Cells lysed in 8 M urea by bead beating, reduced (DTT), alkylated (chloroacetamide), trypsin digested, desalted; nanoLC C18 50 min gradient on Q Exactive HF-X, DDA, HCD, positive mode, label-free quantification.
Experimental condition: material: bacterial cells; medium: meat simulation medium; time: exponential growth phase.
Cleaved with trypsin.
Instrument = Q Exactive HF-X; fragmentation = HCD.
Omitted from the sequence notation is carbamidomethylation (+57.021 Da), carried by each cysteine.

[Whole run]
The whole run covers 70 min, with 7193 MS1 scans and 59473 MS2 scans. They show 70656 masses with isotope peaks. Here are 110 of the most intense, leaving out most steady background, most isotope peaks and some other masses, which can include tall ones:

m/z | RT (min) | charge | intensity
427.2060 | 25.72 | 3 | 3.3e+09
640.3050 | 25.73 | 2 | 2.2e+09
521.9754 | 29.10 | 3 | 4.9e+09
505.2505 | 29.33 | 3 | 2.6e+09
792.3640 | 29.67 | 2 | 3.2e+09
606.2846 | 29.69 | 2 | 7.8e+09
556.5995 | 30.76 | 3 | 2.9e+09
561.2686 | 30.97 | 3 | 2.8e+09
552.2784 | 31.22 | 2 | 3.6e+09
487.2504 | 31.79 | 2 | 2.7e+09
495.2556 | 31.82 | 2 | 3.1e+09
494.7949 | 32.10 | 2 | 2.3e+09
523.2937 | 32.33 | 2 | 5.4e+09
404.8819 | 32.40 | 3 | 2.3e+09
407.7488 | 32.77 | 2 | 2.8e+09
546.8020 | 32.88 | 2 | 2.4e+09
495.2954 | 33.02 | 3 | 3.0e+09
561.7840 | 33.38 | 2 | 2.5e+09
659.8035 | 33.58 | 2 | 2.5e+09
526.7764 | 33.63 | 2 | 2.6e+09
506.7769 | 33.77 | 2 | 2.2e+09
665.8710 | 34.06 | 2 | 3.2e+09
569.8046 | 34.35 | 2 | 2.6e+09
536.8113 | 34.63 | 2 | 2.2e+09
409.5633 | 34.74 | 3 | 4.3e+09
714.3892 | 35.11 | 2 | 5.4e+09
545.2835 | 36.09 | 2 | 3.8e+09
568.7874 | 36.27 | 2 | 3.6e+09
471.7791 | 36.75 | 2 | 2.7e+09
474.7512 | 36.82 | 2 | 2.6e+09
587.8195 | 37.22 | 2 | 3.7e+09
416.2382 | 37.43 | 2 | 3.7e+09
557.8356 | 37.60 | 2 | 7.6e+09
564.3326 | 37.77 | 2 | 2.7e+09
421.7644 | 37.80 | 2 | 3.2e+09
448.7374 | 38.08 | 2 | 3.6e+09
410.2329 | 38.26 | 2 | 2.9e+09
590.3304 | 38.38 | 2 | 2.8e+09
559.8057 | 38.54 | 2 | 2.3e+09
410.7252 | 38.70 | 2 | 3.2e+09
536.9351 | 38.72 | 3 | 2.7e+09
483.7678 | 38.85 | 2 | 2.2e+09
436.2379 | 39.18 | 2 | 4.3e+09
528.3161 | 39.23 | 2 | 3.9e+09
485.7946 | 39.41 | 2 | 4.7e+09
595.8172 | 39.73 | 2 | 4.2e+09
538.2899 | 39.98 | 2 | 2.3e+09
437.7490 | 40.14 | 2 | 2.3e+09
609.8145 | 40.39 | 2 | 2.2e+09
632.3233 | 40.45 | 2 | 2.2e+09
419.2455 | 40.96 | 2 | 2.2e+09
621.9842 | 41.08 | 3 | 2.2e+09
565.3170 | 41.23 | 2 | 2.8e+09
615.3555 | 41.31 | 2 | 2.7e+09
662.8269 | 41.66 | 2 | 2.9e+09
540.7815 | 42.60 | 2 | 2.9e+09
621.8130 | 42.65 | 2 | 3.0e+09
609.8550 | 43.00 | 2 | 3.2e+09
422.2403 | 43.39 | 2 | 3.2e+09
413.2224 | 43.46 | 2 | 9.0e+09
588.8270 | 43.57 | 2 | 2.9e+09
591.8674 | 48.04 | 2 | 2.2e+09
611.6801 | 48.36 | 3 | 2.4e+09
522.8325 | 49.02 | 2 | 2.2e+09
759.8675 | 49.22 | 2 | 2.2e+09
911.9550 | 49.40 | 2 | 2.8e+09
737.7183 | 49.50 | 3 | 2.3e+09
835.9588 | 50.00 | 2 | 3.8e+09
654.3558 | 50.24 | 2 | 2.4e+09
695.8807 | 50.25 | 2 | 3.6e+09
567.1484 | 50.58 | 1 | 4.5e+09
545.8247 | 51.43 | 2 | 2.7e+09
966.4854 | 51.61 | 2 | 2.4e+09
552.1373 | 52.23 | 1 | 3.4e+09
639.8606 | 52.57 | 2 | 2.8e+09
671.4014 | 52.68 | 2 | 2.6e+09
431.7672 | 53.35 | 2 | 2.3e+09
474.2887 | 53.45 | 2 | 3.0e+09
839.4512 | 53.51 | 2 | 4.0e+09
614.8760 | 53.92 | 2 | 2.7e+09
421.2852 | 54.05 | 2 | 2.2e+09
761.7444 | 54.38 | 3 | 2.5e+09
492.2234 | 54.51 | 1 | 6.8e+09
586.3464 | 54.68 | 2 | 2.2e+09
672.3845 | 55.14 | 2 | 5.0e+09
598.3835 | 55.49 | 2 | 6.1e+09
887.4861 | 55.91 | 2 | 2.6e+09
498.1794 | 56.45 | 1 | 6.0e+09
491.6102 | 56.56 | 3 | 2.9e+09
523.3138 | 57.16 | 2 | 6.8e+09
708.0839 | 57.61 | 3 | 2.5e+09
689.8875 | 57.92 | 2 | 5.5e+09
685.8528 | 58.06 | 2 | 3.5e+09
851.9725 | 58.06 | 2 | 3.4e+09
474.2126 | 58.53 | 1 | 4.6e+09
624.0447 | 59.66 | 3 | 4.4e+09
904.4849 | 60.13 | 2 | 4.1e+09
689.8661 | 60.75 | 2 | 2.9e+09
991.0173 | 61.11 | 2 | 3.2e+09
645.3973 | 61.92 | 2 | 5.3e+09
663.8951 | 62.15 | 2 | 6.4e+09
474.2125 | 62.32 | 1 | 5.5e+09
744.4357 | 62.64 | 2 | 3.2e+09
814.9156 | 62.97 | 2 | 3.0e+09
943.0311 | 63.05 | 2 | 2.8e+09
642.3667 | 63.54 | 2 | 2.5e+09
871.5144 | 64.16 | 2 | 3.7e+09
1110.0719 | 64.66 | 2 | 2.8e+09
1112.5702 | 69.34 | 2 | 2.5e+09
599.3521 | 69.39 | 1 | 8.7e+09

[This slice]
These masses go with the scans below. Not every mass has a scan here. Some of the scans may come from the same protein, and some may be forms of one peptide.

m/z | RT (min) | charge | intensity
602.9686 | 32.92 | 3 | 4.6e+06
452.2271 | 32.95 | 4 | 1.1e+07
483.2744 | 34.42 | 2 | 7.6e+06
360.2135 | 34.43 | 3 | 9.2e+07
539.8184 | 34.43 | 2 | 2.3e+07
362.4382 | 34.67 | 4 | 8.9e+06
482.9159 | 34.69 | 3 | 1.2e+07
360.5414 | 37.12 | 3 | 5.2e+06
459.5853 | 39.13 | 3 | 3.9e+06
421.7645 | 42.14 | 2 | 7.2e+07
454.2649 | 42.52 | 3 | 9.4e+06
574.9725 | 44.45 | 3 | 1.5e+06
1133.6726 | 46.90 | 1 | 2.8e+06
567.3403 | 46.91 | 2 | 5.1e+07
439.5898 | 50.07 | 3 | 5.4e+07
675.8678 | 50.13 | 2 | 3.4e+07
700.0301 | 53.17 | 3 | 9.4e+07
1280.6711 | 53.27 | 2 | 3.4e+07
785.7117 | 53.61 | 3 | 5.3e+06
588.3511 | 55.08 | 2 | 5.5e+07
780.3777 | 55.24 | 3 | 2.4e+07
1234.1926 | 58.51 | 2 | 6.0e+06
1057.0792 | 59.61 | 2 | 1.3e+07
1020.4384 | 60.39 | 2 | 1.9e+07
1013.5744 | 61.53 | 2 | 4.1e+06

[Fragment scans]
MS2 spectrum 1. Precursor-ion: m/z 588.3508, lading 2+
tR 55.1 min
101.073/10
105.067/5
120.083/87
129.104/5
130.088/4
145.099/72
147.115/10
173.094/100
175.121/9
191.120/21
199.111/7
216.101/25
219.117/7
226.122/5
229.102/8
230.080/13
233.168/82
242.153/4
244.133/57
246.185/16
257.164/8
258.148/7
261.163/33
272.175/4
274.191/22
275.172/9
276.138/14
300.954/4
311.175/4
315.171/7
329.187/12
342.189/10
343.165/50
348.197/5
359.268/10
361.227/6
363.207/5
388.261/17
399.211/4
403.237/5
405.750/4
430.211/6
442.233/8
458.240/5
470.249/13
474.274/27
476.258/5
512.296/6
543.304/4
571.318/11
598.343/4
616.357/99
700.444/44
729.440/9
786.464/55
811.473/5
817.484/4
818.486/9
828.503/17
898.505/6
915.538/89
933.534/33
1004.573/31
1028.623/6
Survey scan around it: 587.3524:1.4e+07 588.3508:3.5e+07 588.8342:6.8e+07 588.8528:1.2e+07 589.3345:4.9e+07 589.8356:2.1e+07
Annotation: [(101.073, "imm. Q"), (120.083, "imm. F"), (175.121, "y1"), (233.168, "a2"), (257.164, "y2-NH3"), (261.163, "b2"), (274.191, "y2"), (311.175, "LSQ-H2O internal"), (329.187, "LSQ internal"), (348.197, "b3"), (403.237, "y3"), (405.750, "y7-H2O^2+"), (474.274, "y4"), (476.258, "b4"), (700.444, "y6"), (811.473, "y7-NH3"), (828.503, "y7"), (898.505, "y8-NH3"), (915.538, "y8"), (1028.623, "y9")]
Proposed peptide: FLSQIIAEVR 0.99
Likely co-fragmented peptide: TAAFGLPMLQK/2 at m/z 588.83, with y1 147.115, b2 173.094, b3 244.133, y2 275.172, y3 388.261, y5 616.357, y6 729.440, y7 786.464, y8 933.534, y9 1004.573

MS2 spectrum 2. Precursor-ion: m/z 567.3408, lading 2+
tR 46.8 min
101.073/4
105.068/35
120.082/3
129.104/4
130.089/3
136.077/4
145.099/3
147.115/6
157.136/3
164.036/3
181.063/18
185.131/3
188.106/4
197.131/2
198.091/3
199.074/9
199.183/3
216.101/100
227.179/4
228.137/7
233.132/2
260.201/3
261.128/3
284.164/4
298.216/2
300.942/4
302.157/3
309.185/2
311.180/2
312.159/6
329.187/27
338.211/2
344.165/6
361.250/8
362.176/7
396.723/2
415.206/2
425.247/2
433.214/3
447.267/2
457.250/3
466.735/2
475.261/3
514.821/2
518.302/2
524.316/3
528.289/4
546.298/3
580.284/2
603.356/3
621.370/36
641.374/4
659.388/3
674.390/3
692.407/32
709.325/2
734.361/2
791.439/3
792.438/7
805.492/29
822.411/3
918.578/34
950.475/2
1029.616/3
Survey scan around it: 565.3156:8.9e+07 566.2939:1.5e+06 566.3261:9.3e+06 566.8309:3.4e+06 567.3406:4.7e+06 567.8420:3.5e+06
Annotation: [(101.073, "imm. Q"), (129.104, "y1-H2O"), (130.089, "y1-NH3"), (136.077, "imm. Y"), (147.115, "y1"), (188.106, "a2"), (198.091, "b2-H2O"), (199.074, "b2-NH3"), (199.183, "LL-CO internal"), (216.101, "b2"), (227.179, "LL internal"), (233.132, "PY-CO internal"), (260.201, "y2"), (261.128, "PY internal"), (298.216, "LLA internal"), (312.159, "b3-NH3"), (329.187, "b3"), (344.165, "PYT-H2O internal"), (361.250, "y3"), (362.176, "PYT internal"), (425.247, "b4-NH3"), (433.214, "APYT internal"), (475.261, "PYTI internal"), (514.821, "y9-H2O^2+"), (524.316, "y4"), (603.356, "y5-H2O"), (621.370, "y5"), (674.390, "y6-H2O"), (692.407, "y6"), (805.492, "y7"), (918.578, "y8"), (1029.616, "y9-NH3")]
Proposed peptide: SQLLAPYTIK 0.99
Likely co-fragmented peptide: ALQLEFEER/2 at m/z 567.80, with b2 185.131, y4 580.284, y5 709.325, y6 822.411, y7 950.475

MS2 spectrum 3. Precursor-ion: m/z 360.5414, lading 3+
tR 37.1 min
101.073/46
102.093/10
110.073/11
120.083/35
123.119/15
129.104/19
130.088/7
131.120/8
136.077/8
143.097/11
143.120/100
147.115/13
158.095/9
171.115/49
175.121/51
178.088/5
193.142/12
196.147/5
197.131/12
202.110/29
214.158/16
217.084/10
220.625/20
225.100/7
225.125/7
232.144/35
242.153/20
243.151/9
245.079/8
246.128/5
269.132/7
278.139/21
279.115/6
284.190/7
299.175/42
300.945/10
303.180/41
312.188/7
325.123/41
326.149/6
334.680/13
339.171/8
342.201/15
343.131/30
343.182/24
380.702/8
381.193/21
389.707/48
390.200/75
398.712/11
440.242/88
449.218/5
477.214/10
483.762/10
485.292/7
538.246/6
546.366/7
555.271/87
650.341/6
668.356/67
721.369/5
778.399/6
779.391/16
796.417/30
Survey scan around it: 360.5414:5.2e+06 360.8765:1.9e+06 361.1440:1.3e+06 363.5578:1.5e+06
Annotation: [(101.073, "imm. Q"), (110.073, "imm. H"), (143.120, "a2"), (158.095, "y1-NH3"), (171.115, "b2"), (175.121, "y1"), (214.158, "IQ-CO internal"), (220.625, "y4^2+"), (232.144, "y2"), (242.153, "IQ internal"), (278.139, "y5^2+"), (299.175, "GIQ internal"), (303.180, "y3"), (334.680, "y6^2+"), (390.200, "y7-NH3^2+"), (398.712, "y7^2+"), (440.242, "y4"), (483.762, "y9^2+"), (538.246, "y5-NH3"), (555.271, "y5"), (668.356, "y6"), (779.391, "y7-NH3"), (796.417, "y7")]
Proposed peptide: IGIQLN(deam)HAGR 0.99

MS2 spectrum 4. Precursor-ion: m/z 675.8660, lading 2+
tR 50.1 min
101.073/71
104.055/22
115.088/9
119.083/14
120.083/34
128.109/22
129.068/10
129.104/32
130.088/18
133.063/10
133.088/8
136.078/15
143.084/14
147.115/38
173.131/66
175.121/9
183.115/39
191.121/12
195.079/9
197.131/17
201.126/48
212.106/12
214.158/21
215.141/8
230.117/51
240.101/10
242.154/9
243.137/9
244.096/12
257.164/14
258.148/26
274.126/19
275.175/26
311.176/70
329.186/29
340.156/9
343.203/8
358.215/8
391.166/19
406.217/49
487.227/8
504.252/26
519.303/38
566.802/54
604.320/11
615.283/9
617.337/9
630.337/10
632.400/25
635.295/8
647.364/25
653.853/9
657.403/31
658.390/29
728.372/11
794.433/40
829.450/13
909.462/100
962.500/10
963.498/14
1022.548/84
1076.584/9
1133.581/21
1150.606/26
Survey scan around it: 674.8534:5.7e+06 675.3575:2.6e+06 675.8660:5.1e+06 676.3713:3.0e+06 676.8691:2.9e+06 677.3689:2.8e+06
Annotation: [(101.073, "imm. Q"), (104.055, "imm. M"), (120.083, "imm. F"), (129.104, "y1-H2O"), (130.088, "y1-NH3"), (147.115, "y1"), (173.131, "a2"), (183.115, "b2-H2O"), (201.126, "b2"), (212.106, "TQ-H2O internal"), (214.158, "QI-CO internal"), (230.117, "TQ internal"), (242.154, "QI internal"), (257.164, "y2-H2O"), (258.148, "y2-NH3"), (275.175, "y2"), (311.176, "b3-H2O"), (329.186, "b3"), (343.203, "TQI internal"), (391.166, "DFQ internal"), (406.217, "y3"), (504.252, "QIDF internal"), (519.303, "y4"), (566.802, "y9-H2O^2+"), (630.337, "y5-NH3"), (647.364, "y5"), (794.433, "y6"), (909.462, "y7"), (1022.548, "y8"), (1133.581, "y9-NH3"), (1150.606, "y9")]
Proposed peptide: VTQIDFQLMQK 0.99

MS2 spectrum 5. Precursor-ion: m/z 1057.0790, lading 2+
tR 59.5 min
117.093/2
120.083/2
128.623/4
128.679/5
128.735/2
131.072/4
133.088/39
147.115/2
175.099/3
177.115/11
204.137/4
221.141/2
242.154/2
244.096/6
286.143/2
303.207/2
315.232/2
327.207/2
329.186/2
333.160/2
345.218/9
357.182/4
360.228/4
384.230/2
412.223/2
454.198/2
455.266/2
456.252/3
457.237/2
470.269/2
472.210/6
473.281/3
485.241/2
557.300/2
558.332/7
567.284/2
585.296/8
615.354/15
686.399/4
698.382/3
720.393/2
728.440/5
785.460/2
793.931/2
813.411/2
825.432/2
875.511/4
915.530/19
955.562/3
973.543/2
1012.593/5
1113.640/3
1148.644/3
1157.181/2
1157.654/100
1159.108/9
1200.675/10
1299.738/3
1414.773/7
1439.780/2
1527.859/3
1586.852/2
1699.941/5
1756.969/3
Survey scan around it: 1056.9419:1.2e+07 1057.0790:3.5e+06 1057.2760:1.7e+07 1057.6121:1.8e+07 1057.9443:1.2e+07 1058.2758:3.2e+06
Annotation: [(147.115, "y1"), (242.154, "AGI internal"), (244.096, "b3"), (286.143, "GID internal"), (327.207, "y3-H2O"), (329.186, "a4"), (345.218, "y3"), (357.182, "b4"), (384.230, "GLVN internal"), (454.198, "b5-H2O"), (455.266, "y4-H2O"), (456.252, "y4-NH3"), (457.237, "DLID internal"), (472.210, "b5"), (473.281, "y4"), (557.300, "a6"), (567.284, "b6-H2O"), (585.296, "b6"), (686.399, "y6"), (698.382, "b7"), (785.460, "y7"), (813.411, "b8"), (955.562, "y9"), (1012.593, "y10"), (1113.640, "y11"), (1200.675, "y12"), (1299.738, "y13"), (1414.773, "y14"), (1527.859, "y15")]
Proposed peptide: DAGIDLIDVSTGGLVNVQPTK with an M+1 precursor 0.99

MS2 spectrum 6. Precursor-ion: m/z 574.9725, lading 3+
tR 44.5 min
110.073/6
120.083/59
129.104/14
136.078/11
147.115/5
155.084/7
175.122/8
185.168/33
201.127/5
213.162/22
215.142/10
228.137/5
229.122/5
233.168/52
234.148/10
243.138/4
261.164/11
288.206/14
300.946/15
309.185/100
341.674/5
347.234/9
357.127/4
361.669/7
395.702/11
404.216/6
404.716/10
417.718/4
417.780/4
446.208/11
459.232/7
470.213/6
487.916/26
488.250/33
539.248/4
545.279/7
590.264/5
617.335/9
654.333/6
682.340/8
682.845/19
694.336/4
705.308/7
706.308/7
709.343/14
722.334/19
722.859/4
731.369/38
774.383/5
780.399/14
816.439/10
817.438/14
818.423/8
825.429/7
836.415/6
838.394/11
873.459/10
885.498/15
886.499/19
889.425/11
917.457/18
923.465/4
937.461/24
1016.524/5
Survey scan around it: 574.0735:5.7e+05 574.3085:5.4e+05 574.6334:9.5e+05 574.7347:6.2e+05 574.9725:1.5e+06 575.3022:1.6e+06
Annotation: [(110.073, "imm. H"), (120.083, "imm. F"), (136.078, "imm. Y"), (175.122, "y1"), (233.168, "a2"), (261.164, "b2"), (288.206, "y2"), (446.208, "PGYQ internal"), (459.232, "y7^2+"), (487.916, "y12^3+"), (488.250, "y12^3+ isotope"), (545.279, "PGYQV internal"), (617.335, "y5"), (654.333, "y10^2+"), (682.340, "PGYQVH internal"), (682.845, "y11^2+"), (709.343, "b12-NH3^2+"), (722.859, "y12-NH3^2+"), (731.369, "y12^2+"), (774.383, "b13^2+"), (780.399, "y6"), (917.457, "y7"), (1016.524, "y8")]
Proposed peptide: IFPGYQVHYAEEIR with an M+1 precursor 0.99

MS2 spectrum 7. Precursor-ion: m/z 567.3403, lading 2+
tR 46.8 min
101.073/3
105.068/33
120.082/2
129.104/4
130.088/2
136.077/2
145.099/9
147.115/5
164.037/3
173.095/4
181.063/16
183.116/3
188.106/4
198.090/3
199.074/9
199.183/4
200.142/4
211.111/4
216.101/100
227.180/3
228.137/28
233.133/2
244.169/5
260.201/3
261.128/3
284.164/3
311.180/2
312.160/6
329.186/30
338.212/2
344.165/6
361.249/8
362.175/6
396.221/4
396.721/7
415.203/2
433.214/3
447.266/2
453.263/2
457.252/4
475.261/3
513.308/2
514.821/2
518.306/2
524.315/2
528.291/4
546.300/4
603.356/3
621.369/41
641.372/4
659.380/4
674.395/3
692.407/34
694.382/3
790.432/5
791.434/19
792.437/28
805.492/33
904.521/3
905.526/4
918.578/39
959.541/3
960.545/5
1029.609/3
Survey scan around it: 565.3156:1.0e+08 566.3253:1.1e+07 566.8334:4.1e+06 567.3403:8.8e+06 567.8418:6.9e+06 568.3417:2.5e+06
Same precursor as scan 2 and at about the same time. Recurring here: that scan's y1, y2, y3, y4, y5, y6, y7 and y8.
Annotation: [(101.073, "imm. Q"), (129.104, "y1-H2O"), (130.088, "y1-NH3"), (136.077, "imm. Y"), (147.115, "y1"), (188.106, "a2"), (198.090, "b2-H2O"), (199.074, "b2-NH3"), (199.183, "LL-CO internal"), (216.101, "b2"), (227.180, "LL internal"), (233.133, "PY-CO internal"), (260.201, "y2"), (261.128, "PY internal"), (312.160, "b3-NH3"), (329.186, "b3"), (344.165, "PYT-H2O internal"), (361.249, "y3"), (362.175, "PYT internal"), (433.214, "APYT internal"), (475.261, "PYTI internal"), (513.308, "b5"), (514.821, "y9-H2O^2+"), (524.315, "y4"), (603.356, "y5-H2O"), (621.369, "y5"), (674.395, "y6-H2O"), (692.407, "y6"), (805.492, "y7"), (918.578, "y8"), (1029.609, "y9-NH3")]
Proposed peptide: SQLLAPYTIK 0.99

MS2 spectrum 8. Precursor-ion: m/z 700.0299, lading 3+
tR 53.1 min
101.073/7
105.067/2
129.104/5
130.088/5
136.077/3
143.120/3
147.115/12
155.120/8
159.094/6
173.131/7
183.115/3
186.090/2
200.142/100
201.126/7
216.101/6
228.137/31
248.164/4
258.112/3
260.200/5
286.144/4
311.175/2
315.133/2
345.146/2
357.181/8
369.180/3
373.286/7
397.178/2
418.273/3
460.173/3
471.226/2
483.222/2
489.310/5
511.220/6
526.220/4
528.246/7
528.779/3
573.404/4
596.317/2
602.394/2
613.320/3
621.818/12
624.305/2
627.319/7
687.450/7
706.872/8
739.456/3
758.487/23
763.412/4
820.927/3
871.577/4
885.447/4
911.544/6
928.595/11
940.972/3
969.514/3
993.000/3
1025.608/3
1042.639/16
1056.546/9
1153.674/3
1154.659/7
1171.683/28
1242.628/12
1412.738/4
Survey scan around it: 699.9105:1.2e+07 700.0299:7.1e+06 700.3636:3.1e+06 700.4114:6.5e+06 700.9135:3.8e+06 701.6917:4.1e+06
Annotation: [(101.073, "imm. Q"), (129.104, "y1-H2O"), (130.088, "y1-NH3"), (147.115, "y1"), (159.094, "imm. W"), (173.131, "a2"), (183.115, "b2-H2O"), (201.126, "b2"), (248.164, "y2"), (286.144, "DLG internal"), (311.175, "b3-H2O"), (345.146, "SQE internal"), (418.273, "y4"), (460.173, "SQED internal"), (489.310, "y5"), (528.779, "y10^2+"), (602.394, "y6"), (621.818, "y11^2+"), (706.872, "y13^2+"), (739.456, "y7"), (763.412, "y14^2+"), (820.927, "y15^2+"), (885.447, "y16^2+"), (940.972, "y17-NH3^2+"), (969.514, "y9"), (993.000, "y18^2+"), (1056.546, "y10"), (1242.628, "y11"), (1412.738, "y13")]
Proposed peptide: ISQEDLGIWSDDHIAGLTK 0.99

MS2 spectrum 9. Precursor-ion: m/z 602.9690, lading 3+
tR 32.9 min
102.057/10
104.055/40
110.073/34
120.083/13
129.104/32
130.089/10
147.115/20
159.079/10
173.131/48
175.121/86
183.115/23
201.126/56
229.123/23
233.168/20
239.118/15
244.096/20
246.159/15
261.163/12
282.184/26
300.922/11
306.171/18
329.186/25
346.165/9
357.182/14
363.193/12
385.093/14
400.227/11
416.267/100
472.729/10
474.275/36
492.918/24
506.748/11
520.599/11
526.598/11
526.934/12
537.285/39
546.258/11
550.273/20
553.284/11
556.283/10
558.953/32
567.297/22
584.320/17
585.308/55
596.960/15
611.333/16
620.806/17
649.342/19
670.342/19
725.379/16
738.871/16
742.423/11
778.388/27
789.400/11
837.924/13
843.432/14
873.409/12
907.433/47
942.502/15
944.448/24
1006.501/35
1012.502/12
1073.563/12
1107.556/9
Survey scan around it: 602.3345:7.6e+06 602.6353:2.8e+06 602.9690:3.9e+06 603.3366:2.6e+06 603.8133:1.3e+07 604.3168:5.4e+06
Annotation: [(102.057, "imm. E"), (104.055, "imm. M"), (110.073, "imm. H"), (175.121, "y1"), (229.123, "y4-NH3^2+"), (306.171, "y5^2+"), (363.193, "y6^2+"), (400.227, "y3-NH3"), (474.275, "y4"), (492.918, "y13^3+"), (506.748, "y9^2+"), (526.598, "y14^3+"), (526.934, "y14^3+ isotope"), (556.283, "y10^2+"), (558.953, "y15^3+"), (596.960, "parent-NH3^3+"), (611.333, "y5"), (620.806, "y11^2+"), (670.342, "y12^2+"), (725.379, "y6"), (738.871, "y13^2+"), (789.400, "y14^2+"), (837.924, "y15^2+"), (1012.502, "y9")]
Proposed peptide: MPTHVEVSAENHGLER with an M+1 precursor 0.99

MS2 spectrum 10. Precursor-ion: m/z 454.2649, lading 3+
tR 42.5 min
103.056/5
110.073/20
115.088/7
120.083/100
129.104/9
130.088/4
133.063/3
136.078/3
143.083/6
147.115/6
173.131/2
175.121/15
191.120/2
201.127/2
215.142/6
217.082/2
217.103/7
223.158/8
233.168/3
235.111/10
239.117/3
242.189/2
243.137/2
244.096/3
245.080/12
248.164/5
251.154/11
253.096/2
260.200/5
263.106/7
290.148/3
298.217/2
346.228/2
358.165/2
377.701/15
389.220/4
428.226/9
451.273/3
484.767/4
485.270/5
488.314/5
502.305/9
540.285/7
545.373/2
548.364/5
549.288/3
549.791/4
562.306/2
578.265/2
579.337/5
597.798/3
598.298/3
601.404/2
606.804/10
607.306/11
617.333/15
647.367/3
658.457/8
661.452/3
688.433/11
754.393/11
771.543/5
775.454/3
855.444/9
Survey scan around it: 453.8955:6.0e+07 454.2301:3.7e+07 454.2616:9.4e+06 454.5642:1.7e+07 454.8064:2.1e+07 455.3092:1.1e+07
Annotation: [(136.078, "imm. Y"), (175.121, "y1"), (244.096, "b2"), (451.273, "y3"), (485.270, "b4"), (562.306, "y4-NH3"), (579.337, "y4"), (775.454, "y6")]
Proposed peptide: DQLKTPVQYLR 0.70
Likely co-fragmented peptide: HLLLALTK/2 at m/z 454.81, with y1 147.115, y2 248.164, b2 251.154, y5 545.373, b5 548.364, y6 658.457, b6 661.452, y7 771.543

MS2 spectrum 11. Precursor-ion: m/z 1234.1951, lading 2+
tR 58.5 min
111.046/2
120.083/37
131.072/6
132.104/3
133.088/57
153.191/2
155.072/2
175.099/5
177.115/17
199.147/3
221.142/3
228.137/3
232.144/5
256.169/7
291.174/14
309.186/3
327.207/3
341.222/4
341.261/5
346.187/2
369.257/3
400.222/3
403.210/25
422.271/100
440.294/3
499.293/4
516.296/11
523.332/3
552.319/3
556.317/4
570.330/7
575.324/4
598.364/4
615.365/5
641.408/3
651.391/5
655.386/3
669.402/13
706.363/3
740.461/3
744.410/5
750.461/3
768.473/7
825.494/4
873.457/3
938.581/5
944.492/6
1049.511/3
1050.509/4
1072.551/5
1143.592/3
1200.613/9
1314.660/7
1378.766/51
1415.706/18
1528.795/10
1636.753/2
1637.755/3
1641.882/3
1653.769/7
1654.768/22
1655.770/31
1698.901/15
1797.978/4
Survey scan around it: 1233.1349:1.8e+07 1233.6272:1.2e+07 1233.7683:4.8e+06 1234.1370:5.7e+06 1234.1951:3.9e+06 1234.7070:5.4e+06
Annotation: [(199.147, "b2"), (228.137, "GAV internal"), (232.144, "y2"), (256.169, "b3"), (341.222, "VGIA internal"), (341.261, "a4"), (346.187, "y3"), (369.257, "b4"), (403.210, "y4"), (440.294, "b5"), (516.296, "y5"), (523.332, "b6-H2O"), (598.364, "b7"), (615.365, "y6"), (641.408, "a8"), (651.391, "b8-H2O"), (669.402, "b8"), (744.410, "y7"), (750.461, "b9-H2O"), (768.473, "b9"), (825.494, "b10"), (873.457, "y8"), (938.581, "b11"), (944.492, "y9"), (1072.551, "y10"), (1143.592, "y11"), (1200.613, "y12"), (1314.660, "y13"), (1415.706, "y14"), (1528.795, "y15"), (1641.882, "y16"), (1698.901, "y17"), (1797.978, "y18")]
Proposed peptide: VVGIATGAVGLITNGAQAEEVIGNGR with an M+1 precursor 0.99

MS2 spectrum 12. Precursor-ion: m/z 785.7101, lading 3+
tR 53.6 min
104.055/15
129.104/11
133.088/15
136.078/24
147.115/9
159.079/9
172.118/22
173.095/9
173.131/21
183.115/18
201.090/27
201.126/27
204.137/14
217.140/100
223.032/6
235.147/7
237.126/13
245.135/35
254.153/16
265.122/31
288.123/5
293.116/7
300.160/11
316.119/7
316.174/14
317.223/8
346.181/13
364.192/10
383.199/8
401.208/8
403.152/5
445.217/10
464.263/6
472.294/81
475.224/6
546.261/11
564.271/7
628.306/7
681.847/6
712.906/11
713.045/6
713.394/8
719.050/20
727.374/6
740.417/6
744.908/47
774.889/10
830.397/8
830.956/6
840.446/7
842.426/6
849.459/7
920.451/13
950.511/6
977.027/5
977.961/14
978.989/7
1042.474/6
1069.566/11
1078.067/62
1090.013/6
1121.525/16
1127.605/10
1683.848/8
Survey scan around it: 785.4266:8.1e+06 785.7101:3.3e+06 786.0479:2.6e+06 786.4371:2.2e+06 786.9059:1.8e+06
Annotation: [(104.055, "imm. M"), (129.104, "y1-H2O"), (136.078, "imm. Y"), (147.115, "y1"), (173.131, "a2"), (183.115, "b2-H2O"), (201.126, "b2"), (204.137, "y2"), (254.153, "b3-H2O"), (288.123, "SAE internal"), (316.119, "AED internal"), (317.223, "y3"), (383.199, "b4-H2O"), (401.208, "b4"), (403.152, "SAED internal"), (464.263, "y4"), (681.847, "y12^2+"), (740.417, "y6"), (774.889, "y14^2+"), (830.397, "y15-NH3^2+"), (920.451, "y16^2+"), (977.961, "y17^2+"), (1042.474, "y18^2+"), (1121.525, "y20^2+")]
Proposed peptide: ISAEDYQADGAHLEDYLM(ox)IGK 0.90

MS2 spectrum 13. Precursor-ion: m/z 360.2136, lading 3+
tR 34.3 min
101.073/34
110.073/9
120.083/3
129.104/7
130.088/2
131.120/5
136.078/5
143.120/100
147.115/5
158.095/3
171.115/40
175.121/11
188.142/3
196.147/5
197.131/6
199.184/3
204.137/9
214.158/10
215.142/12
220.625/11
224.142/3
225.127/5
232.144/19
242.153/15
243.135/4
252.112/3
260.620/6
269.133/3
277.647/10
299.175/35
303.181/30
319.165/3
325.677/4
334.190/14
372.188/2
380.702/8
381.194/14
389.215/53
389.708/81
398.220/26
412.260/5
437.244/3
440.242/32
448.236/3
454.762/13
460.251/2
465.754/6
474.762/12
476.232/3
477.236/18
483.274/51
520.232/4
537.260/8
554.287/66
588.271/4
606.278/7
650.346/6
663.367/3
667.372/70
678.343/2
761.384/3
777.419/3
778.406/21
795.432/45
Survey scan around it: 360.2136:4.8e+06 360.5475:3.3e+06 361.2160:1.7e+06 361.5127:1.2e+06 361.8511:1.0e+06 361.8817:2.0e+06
Compared with scan 3, the neutral mass is about 0.98 Da lighter. Shared peaks include that scan's b2, y1, y2, y3, y4 and y4^2+. Shifted by that mass, divided by the ion's charge: that scan's y5 to 554.287, y5^2+ to 277.647, y6 to 667.372, y6^2+ to 334.190, y7 to 795.432.
Annotation: [(101.073, "imm. Q"), (110.073, "imm. H"), (143.120, "a2"), (158.095, "y1-NH3"), (171.115, "b2"), (175.121, "y1"), (214.158, "IQ-CO internal"), (220.625, "y4^2+"), (232.144, "y2"), (242.153, "IQ internal"), (252.112, "NH internal"), (269.133, "y5-NH3^2+"), (277.647, "y5^2+"), (299.175, "GIQ internal"), (303.181, "y3"), (325.677, "y6-NH3^2+"), (334.190, "y6^2+"), (389.708, "y7-NH3^2+"), (398.220, "y7^2+"), (412.260, "b4"), (440.242, "y4"), (454.762, "y8^2+"), (474.762, "y9-NH3^2+"), (483.274, "y9^2+"), (537.260, "y5-NH3"), (554.287, "y5"), (650.346, "y6-NH3"), (667.372, "y6"), (778.406, "y7-NH3"), (795.432, "y7")]
Proposed peptide: IGIQLNHAGR 0.99

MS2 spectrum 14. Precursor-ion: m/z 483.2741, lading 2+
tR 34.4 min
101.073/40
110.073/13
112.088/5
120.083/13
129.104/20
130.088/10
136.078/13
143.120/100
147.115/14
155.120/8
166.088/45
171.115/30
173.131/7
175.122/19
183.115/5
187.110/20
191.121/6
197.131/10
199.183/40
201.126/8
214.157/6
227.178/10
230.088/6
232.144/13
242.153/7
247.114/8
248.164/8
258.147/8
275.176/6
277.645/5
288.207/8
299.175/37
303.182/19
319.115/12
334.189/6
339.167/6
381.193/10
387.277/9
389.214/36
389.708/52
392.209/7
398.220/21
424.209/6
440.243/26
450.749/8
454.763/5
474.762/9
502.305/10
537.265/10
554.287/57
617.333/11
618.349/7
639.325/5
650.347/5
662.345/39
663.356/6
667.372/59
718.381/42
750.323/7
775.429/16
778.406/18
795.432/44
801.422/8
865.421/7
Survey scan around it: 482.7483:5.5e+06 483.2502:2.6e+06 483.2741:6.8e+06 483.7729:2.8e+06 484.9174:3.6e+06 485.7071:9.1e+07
Against scan 13, the neutral mass is about 113.09 Da lighter. The two peak together, so the shorter may have broken off the longer in the ion source. Shared peaks include that scan's y4, y5, y5^2+, y6, y6^2+, y7, y7^2+ and y8^2+. Shifted by that mass: that scan's b4 to 299.175 (b3 here).
Annotation: [(101.073, "imm. Q"), (110.073, "imm. H"), (112.088, "imm. R-NH3"), (143.120, "a2"), (171.115, "b2"), (175.122, "y1"), (214.157, "IQ-CO internal"), (232.144, "y2"), (242.153, "IQ internal"), (277.645, "y5^2+"), (299.175, "b3"), (303.182, "y3"), (334.189, "y6^2+"), (389.708, "y7-NH3^2+"), (398.220, "y7^2+"), (440.243, "y4"), (454.763, "y8^2+"), (474.762, "parent-NH3^2+"), (537.265, "y5-NH3"), (554.287, "y5"), (650.347, "y6-NH3"), (667.372, "y6"), (778.406, "y7-NH3"), (795.432, "y7")]
Proposed peptide: GIQLNHAGR 0.99

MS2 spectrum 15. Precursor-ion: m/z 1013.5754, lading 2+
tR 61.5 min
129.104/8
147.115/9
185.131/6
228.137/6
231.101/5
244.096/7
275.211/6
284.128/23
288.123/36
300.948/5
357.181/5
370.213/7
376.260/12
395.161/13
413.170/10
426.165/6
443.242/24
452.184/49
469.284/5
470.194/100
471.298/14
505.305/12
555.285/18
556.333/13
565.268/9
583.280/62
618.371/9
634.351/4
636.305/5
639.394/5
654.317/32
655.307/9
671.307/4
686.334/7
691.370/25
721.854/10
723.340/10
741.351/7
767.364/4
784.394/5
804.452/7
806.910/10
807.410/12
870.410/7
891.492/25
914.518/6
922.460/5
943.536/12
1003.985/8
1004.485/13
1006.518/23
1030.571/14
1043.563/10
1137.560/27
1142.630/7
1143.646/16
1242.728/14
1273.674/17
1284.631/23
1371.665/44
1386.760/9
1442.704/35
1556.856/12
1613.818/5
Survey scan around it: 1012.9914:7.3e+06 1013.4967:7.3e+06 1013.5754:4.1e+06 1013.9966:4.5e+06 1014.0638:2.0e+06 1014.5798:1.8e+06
Annotation: [(185.131, "b2"), (370.213, "b4"), (443.242, "y4"), (469.284, "b5"), (556.333, "y5"), (639.394, "b7"), (914.518, "y9"), (1043.563, "y10"), (1142.630, "y11"), (1273.674, "y12"), (1386.760, "y13"), (1556.856, "y15")]
Proposed peptide: ALGQVGLIMVESTAVLPNGR with an M+1 precursor 0.90

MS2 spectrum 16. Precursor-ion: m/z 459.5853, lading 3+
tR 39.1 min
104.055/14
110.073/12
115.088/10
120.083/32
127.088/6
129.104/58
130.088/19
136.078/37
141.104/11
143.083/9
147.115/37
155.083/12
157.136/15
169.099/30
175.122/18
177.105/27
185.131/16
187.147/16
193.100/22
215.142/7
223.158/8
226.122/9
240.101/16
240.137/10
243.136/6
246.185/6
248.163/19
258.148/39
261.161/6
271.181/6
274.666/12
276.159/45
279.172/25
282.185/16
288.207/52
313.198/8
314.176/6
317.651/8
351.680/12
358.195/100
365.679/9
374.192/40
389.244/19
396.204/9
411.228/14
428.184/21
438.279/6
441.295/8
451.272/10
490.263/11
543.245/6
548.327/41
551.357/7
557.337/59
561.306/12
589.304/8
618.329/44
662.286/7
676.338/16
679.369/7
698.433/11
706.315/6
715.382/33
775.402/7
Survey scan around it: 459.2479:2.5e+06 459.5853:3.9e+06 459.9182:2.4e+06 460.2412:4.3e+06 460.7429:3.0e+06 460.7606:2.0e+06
Annotation: no assignments
Proposed peptide: unassigned

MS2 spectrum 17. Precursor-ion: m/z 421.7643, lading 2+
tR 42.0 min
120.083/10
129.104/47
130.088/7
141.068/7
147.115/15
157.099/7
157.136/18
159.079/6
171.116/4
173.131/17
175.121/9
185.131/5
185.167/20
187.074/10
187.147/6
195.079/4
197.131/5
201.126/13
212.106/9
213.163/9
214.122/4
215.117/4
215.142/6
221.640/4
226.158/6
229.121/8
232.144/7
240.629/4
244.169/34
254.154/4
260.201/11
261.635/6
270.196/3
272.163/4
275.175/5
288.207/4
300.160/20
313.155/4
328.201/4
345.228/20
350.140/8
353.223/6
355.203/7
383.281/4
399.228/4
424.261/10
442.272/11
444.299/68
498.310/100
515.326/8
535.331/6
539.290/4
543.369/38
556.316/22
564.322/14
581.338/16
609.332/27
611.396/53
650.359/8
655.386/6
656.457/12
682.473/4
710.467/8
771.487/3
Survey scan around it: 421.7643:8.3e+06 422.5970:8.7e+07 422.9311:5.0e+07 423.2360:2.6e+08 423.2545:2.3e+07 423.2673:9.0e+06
Annotation: [(159.079, "a2"), (175.121, "y1"), (187.074, "b2"), (215.117, "y2-NH3"), (232.144, "y2"), (272.163, "a3"), (300.160, "b3"), (328.201, "y3-NH3"), (345.228, "y3"), (399.228, "b4"), (444.299, "y4"), (543.369, "y5"), (656.457, "y6"), (771.487, "y7")]
Proposed peptide: ADLVVIGR 0.99

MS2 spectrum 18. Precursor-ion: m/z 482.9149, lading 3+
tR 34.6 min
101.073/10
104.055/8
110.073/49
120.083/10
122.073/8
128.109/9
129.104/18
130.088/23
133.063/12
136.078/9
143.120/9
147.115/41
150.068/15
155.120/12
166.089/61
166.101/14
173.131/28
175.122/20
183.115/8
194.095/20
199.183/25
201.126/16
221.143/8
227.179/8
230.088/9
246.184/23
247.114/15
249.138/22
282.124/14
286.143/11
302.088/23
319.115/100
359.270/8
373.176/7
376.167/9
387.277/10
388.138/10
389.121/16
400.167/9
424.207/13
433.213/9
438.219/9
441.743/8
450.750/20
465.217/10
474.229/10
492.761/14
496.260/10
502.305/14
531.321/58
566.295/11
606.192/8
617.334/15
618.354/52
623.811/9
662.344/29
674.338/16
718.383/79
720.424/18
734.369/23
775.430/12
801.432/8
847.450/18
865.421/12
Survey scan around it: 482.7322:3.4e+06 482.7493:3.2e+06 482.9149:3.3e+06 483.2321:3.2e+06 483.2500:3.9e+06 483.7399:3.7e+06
Annotation: [(110.073, "imm. H"), (120.083, "imm. F"), (136.078, "imm. Y"), (173.131, "a2"), (175.122, "y1"), (183.115, "b2-H2O"), (201.126, "b2"), (492.761, "y8^2+"), (496.260, "y4"), (566.295, "y9^2+"), (623.811, "y10^2+"), (674.338, "y11^2+"), (734.369, "y6"), (847.450, "y7")]
Proposed peptide: VTDFHLTHYGTR 0.99
Likely co-fragmented peptide: VM(ox)TDDVIR/2 at m/z 482.75, with b2 247.114, y3 387.277, y4 502.305, y5 617.334, y6 718.383, y7 865.421

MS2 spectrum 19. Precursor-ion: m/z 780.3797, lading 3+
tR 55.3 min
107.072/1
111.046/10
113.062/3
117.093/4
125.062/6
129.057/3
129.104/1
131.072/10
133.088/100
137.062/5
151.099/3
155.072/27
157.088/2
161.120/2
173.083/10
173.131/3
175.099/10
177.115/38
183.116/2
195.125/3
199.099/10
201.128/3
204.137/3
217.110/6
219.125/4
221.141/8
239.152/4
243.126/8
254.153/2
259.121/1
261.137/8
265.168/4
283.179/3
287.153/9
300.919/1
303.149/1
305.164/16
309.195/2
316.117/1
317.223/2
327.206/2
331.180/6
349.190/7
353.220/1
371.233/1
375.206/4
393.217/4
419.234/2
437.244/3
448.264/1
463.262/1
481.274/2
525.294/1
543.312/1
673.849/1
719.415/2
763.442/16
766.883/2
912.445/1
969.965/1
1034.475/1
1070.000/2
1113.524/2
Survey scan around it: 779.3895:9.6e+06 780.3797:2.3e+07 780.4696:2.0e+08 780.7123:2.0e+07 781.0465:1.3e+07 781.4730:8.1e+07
Relative to scan 12, this peptide measures about 15.99 Da lighter. Recurring here: scan 12's b2, y2 and y3. Moved by the same mass, divided by the ion's charge: that scan's y4 to 448.264, y12^2+ to 673.849, y14^2+ to 766.883, y16^2+ to 912.445, y17^2+ to 969.965.
Annotation: [(129.104, "y1-H2O"), (173.131, "a2"), (183.116, "b2-H2O"), (201.128, "b2"), (204.137, "y2"), (254.153, "b3-H2O"), (317.223, "y3"), (448.264, "y4"), (673.849, "y12^2+"), (766.883, "y14^2+"), (912.445, "y16^2+"), (969.965, "y17^2+"), (1034.475, "y18^2+"), (1070.000, "y19^2+"), (1113.524, "y20^2+")]
Proposed peptide: ISAEDYQADGAHLEDYLMIGK 0.90

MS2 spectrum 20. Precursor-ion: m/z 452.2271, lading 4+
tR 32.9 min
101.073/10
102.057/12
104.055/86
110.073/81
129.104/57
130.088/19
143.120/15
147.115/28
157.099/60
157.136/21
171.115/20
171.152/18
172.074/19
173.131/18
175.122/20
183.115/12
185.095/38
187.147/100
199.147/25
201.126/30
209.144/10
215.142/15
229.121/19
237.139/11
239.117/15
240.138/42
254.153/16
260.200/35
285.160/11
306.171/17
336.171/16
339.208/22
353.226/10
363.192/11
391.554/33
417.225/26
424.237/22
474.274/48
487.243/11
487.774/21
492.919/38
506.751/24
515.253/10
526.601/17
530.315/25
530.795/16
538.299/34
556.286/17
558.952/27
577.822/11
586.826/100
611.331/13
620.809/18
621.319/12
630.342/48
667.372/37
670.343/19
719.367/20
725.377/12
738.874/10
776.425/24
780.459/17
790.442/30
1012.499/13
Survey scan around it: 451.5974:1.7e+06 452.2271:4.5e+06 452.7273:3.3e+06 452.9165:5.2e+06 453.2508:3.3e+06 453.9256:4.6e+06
Annotation: [(102.057, "imm. E"), (104.055, "imm. M"), (110.073, "imm. H"), (175.122, "y1"), (306.171, "y5^2+"), (336.171, "PTH internal"), (363.192, "y6^2+"), (474.274, "y4"), (492.919, "y13^3+"), (506.751, "y9^2+"), (526.601, "y14^3+"), (556.286, "y10^2+"), (558.952, "y15^3+"), (611.331, "y5"), (620.809, "y11^2+"), (670.343, "y12^2+"), (725.377, "y6"), (738.874, "y13^2+"), (1012.499, "y9")]
Proposed peptide: MPTHVEVSAENHGLER 0.99

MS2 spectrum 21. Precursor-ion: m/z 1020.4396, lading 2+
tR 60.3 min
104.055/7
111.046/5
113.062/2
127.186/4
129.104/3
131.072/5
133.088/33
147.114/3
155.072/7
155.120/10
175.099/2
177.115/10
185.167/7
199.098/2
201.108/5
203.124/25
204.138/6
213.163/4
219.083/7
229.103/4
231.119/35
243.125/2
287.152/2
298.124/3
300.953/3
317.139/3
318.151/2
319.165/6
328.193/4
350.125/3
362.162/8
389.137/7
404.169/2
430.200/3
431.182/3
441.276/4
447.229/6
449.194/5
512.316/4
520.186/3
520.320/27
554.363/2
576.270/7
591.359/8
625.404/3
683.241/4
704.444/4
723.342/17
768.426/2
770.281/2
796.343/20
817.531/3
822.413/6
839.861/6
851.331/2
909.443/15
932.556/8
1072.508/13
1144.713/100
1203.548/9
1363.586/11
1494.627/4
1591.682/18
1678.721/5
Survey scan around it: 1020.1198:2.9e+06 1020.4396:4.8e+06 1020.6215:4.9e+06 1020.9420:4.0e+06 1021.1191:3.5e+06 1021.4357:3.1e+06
Annotation: [(104.055, "imm. M"), (129.104, "y1-H2O"), (147.114, "y1"), (201.108, "PM-CO internal"), (203.124, "a2"), (204.138, "y2"), (219.083, "MS internal"), (229.103, "PM internal"), (231.119, "b2"), (319.165, "y3"), (350.125, "MMS internal"), (362.162, "b3"), (389.137, "PMC internal"), (430.200, "y4-NH3"), (431.182, "b4-H2O"), (447.229, "y4"), (449.194, "b4"), (576.270, "y5"), (683.241, "PMCMY internal"), (723.342, "y6"), (770.281, "PMCMYS internal"), (796.343, "y13^2+"), (822.413, "y7"), (839.861, "y14^2+"), (909.443, "y8"), (1072.508, "y9"), (1203.548, "y10"), (1363.586, "y11"), (1494.627, "y12"), (1591.682, "y13"), (1678.721, "y14")]
Proposed peptide: VMMSPMCMYSVFEQDGK 0.99

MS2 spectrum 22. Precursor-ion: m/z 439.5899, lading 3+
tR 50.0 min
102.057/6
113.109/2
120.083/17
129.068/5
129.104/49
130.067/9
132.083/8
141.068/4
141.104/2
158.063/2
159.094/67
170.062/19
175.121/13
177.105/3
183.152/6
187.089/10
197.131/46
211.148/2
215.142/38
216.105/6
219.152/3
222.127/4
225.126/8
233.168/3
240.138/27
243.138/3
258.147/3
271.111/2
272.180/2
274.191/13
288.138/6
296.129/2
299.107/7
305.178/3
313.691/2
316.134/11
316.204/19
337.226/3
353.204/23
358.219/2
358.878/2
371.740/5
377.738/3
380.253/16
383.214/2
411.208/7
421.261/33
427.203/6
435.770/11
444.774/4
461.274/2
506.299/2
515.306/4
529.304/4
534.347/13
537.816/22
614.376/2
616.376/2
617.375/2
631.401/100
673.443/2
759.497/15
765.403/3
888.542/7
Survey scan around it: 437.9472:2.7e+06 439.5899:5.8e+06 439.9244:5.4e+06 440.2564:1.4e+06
Annotation: [(102.057, "a1"), (120.083, "imm. F"), (159.094, "imm. W"), (175.121, "y1"), (183.152, "PL-CO internal"), (211.148, "PL internal"), (215.142, "a2"), (225.126, "b2-H2O"), (240.138, "EK-H2O internal"), (243.138, "b2"), (258.147, "EK internal"), (274.191, "y2"), (288.138, "WE-CO internal"), (316.134, "WE internal"), (316.204, "y5^2+"), (358.219, "PLF internal"), (358.878, "y8^3+"), (371.740, "y6-NH3^2+"), (380.253, "y6^2+"), (411.208, "b3-H2O"), (421.261, "y3"), (435.770, "y7-H2O^2+"), (444.774, "y7^2+"), (529.304, "y8-NH3^2+"), (534.347, "y4"), (537.816, "y8^2+"), (614.376, "y5-NH3"), (631.401, "y5"), (759.497, "y6"), (765.403, "b6-H2O"), (888.542, "y7")]
Proposed peptide: ELWEKPLFVR 0.99

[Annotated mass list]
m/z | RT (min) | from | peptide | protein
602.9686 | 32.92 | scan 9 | MPTHVEVSAENHGLER with an M+1 precursor | mRNA interferase (A0A2R7ZWF8)
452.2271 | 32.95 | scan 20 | MPTHVEVSAENHGLER | mRNA interferase (A0A2R7ZWF8)
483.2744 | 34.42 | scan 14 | GIQLNHAGR | NADPH dehydrogenase NamA (A0A2R7ZYP5)
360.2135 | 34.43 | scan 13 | IGIQLNHAGR | NADPH dehydrogenase NamA (A0A2R7ZYP5)
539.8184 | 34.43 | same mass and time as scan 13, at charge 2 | IGIQLNHAGR | NADPH dehydrogenase NamA (A0A2R7ZYP5)
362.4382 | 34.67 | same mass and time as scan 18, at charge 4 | VTDFHLTHYGTR | NADPH dehydrogenase NamA (A0A2R7ZYP5)
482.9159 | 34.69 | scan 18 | VTDFHLTHYGTR | NADPH dehydrogenase NamA (A0A2R7ZYP5)
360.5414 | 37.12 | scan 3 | IGIQLN(deam)HAGR | NADPH dehydrogenase NamA (A0A2R7ZYP5)
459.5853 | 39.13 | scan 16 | unlabelled | -
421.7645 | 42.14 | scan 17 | ADLVVIGR | NADPH dehydrogenase NamA (A0A2R7ZYP5)
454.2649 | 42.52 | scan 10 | DQLKTPVQYLR (uncertain) | NADPH dehydrogenase NamA (A0A2R7ZYP5), if the peptide is right
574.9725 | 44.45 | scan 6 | IFPGYQVHYAEEIR with an M+1 precursor | NADPH dehydrogenase NamA (A0A2R7ZYP5)
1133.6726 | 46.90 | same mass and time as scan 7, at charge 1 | SQLLAPYTIK | NADPH dehydrogenase NamA (A0A2R7ZYP5)
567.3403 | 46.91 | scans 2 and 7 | SQLLAPYTIK | NADPH dehydrogenase NamA (A0A2R7ZYP5)
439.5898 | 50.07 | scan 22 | ELWEKPLFVR | NADPH dehydrogenase NamA (A0A2R7ZYP5)
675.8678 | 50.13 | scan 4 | VTQIDFQLMQK | mRNA interferase (A0A2R7ZWF8)
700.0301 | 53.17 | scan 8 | ISQEDLGIWSDDHIAGLTK | NADPH dehydrogenase NamA (A0A2R7ZYP5)
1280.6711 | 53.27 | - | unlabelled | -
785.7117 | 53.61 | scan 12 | ISAEDYQADGAHLEDYLM(ox)IGK | NADPH dehydrogenase NamA (A0A2R7ZYP5)
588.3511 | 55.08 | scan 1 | FLSQIIAEVR | NADPH dehydrogenase NamA (A0A2R7ZYP5)
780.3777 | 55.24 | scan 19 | ISAEDYQADGAHLEDYLMIGK | NADPH dehydrogenase NamA (A0A2R7ZYP5)
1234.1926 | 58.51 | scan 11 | VVGIATGAVGLITNGAQAEEVIGNGR with an M+1 precursor | NADPH dehydrogenase NamA (A0A2R7ZYP5)
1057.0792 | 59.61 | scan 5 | DAGIDLIDVSTGGLVNVQPTK with an M+1 precursor | NADPH dehydrogenase NamA (A0A2R7ZYP5)
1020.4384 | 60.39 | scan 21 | VMMSPMCMYSVFEQDGK | NADPH dehydrogenase NamA (A0A2R7ZYP5)
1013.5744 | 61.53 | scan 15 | ALGQVGLIMVESTAVLPNGR with an M+1 precursor | NADPH dehydrogenase NamA (A0A2R7ZYP5)

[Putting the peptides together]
- Scans 1, 2, 3, 5, 6, 7, 8, 11, 12, 13, 14, 15, 17, 18, 19, 21 and 22: 14 peptides of NADPH dehydrogenase NamA (CKN69_00500, A0A2R7ZYP5). These scans cover residues 3-12, 20-87, 99-108, 196-236, 240-274 and 276-309 of its 342 residues. Scan 10 may belong here too.
- Scans 4, 9 and 20: 2 peptides of mRNA interferase (CKN69_09020, A0A2R7ZWF8). These scans cover residues 55-70 and 91-101 of its 116 residues.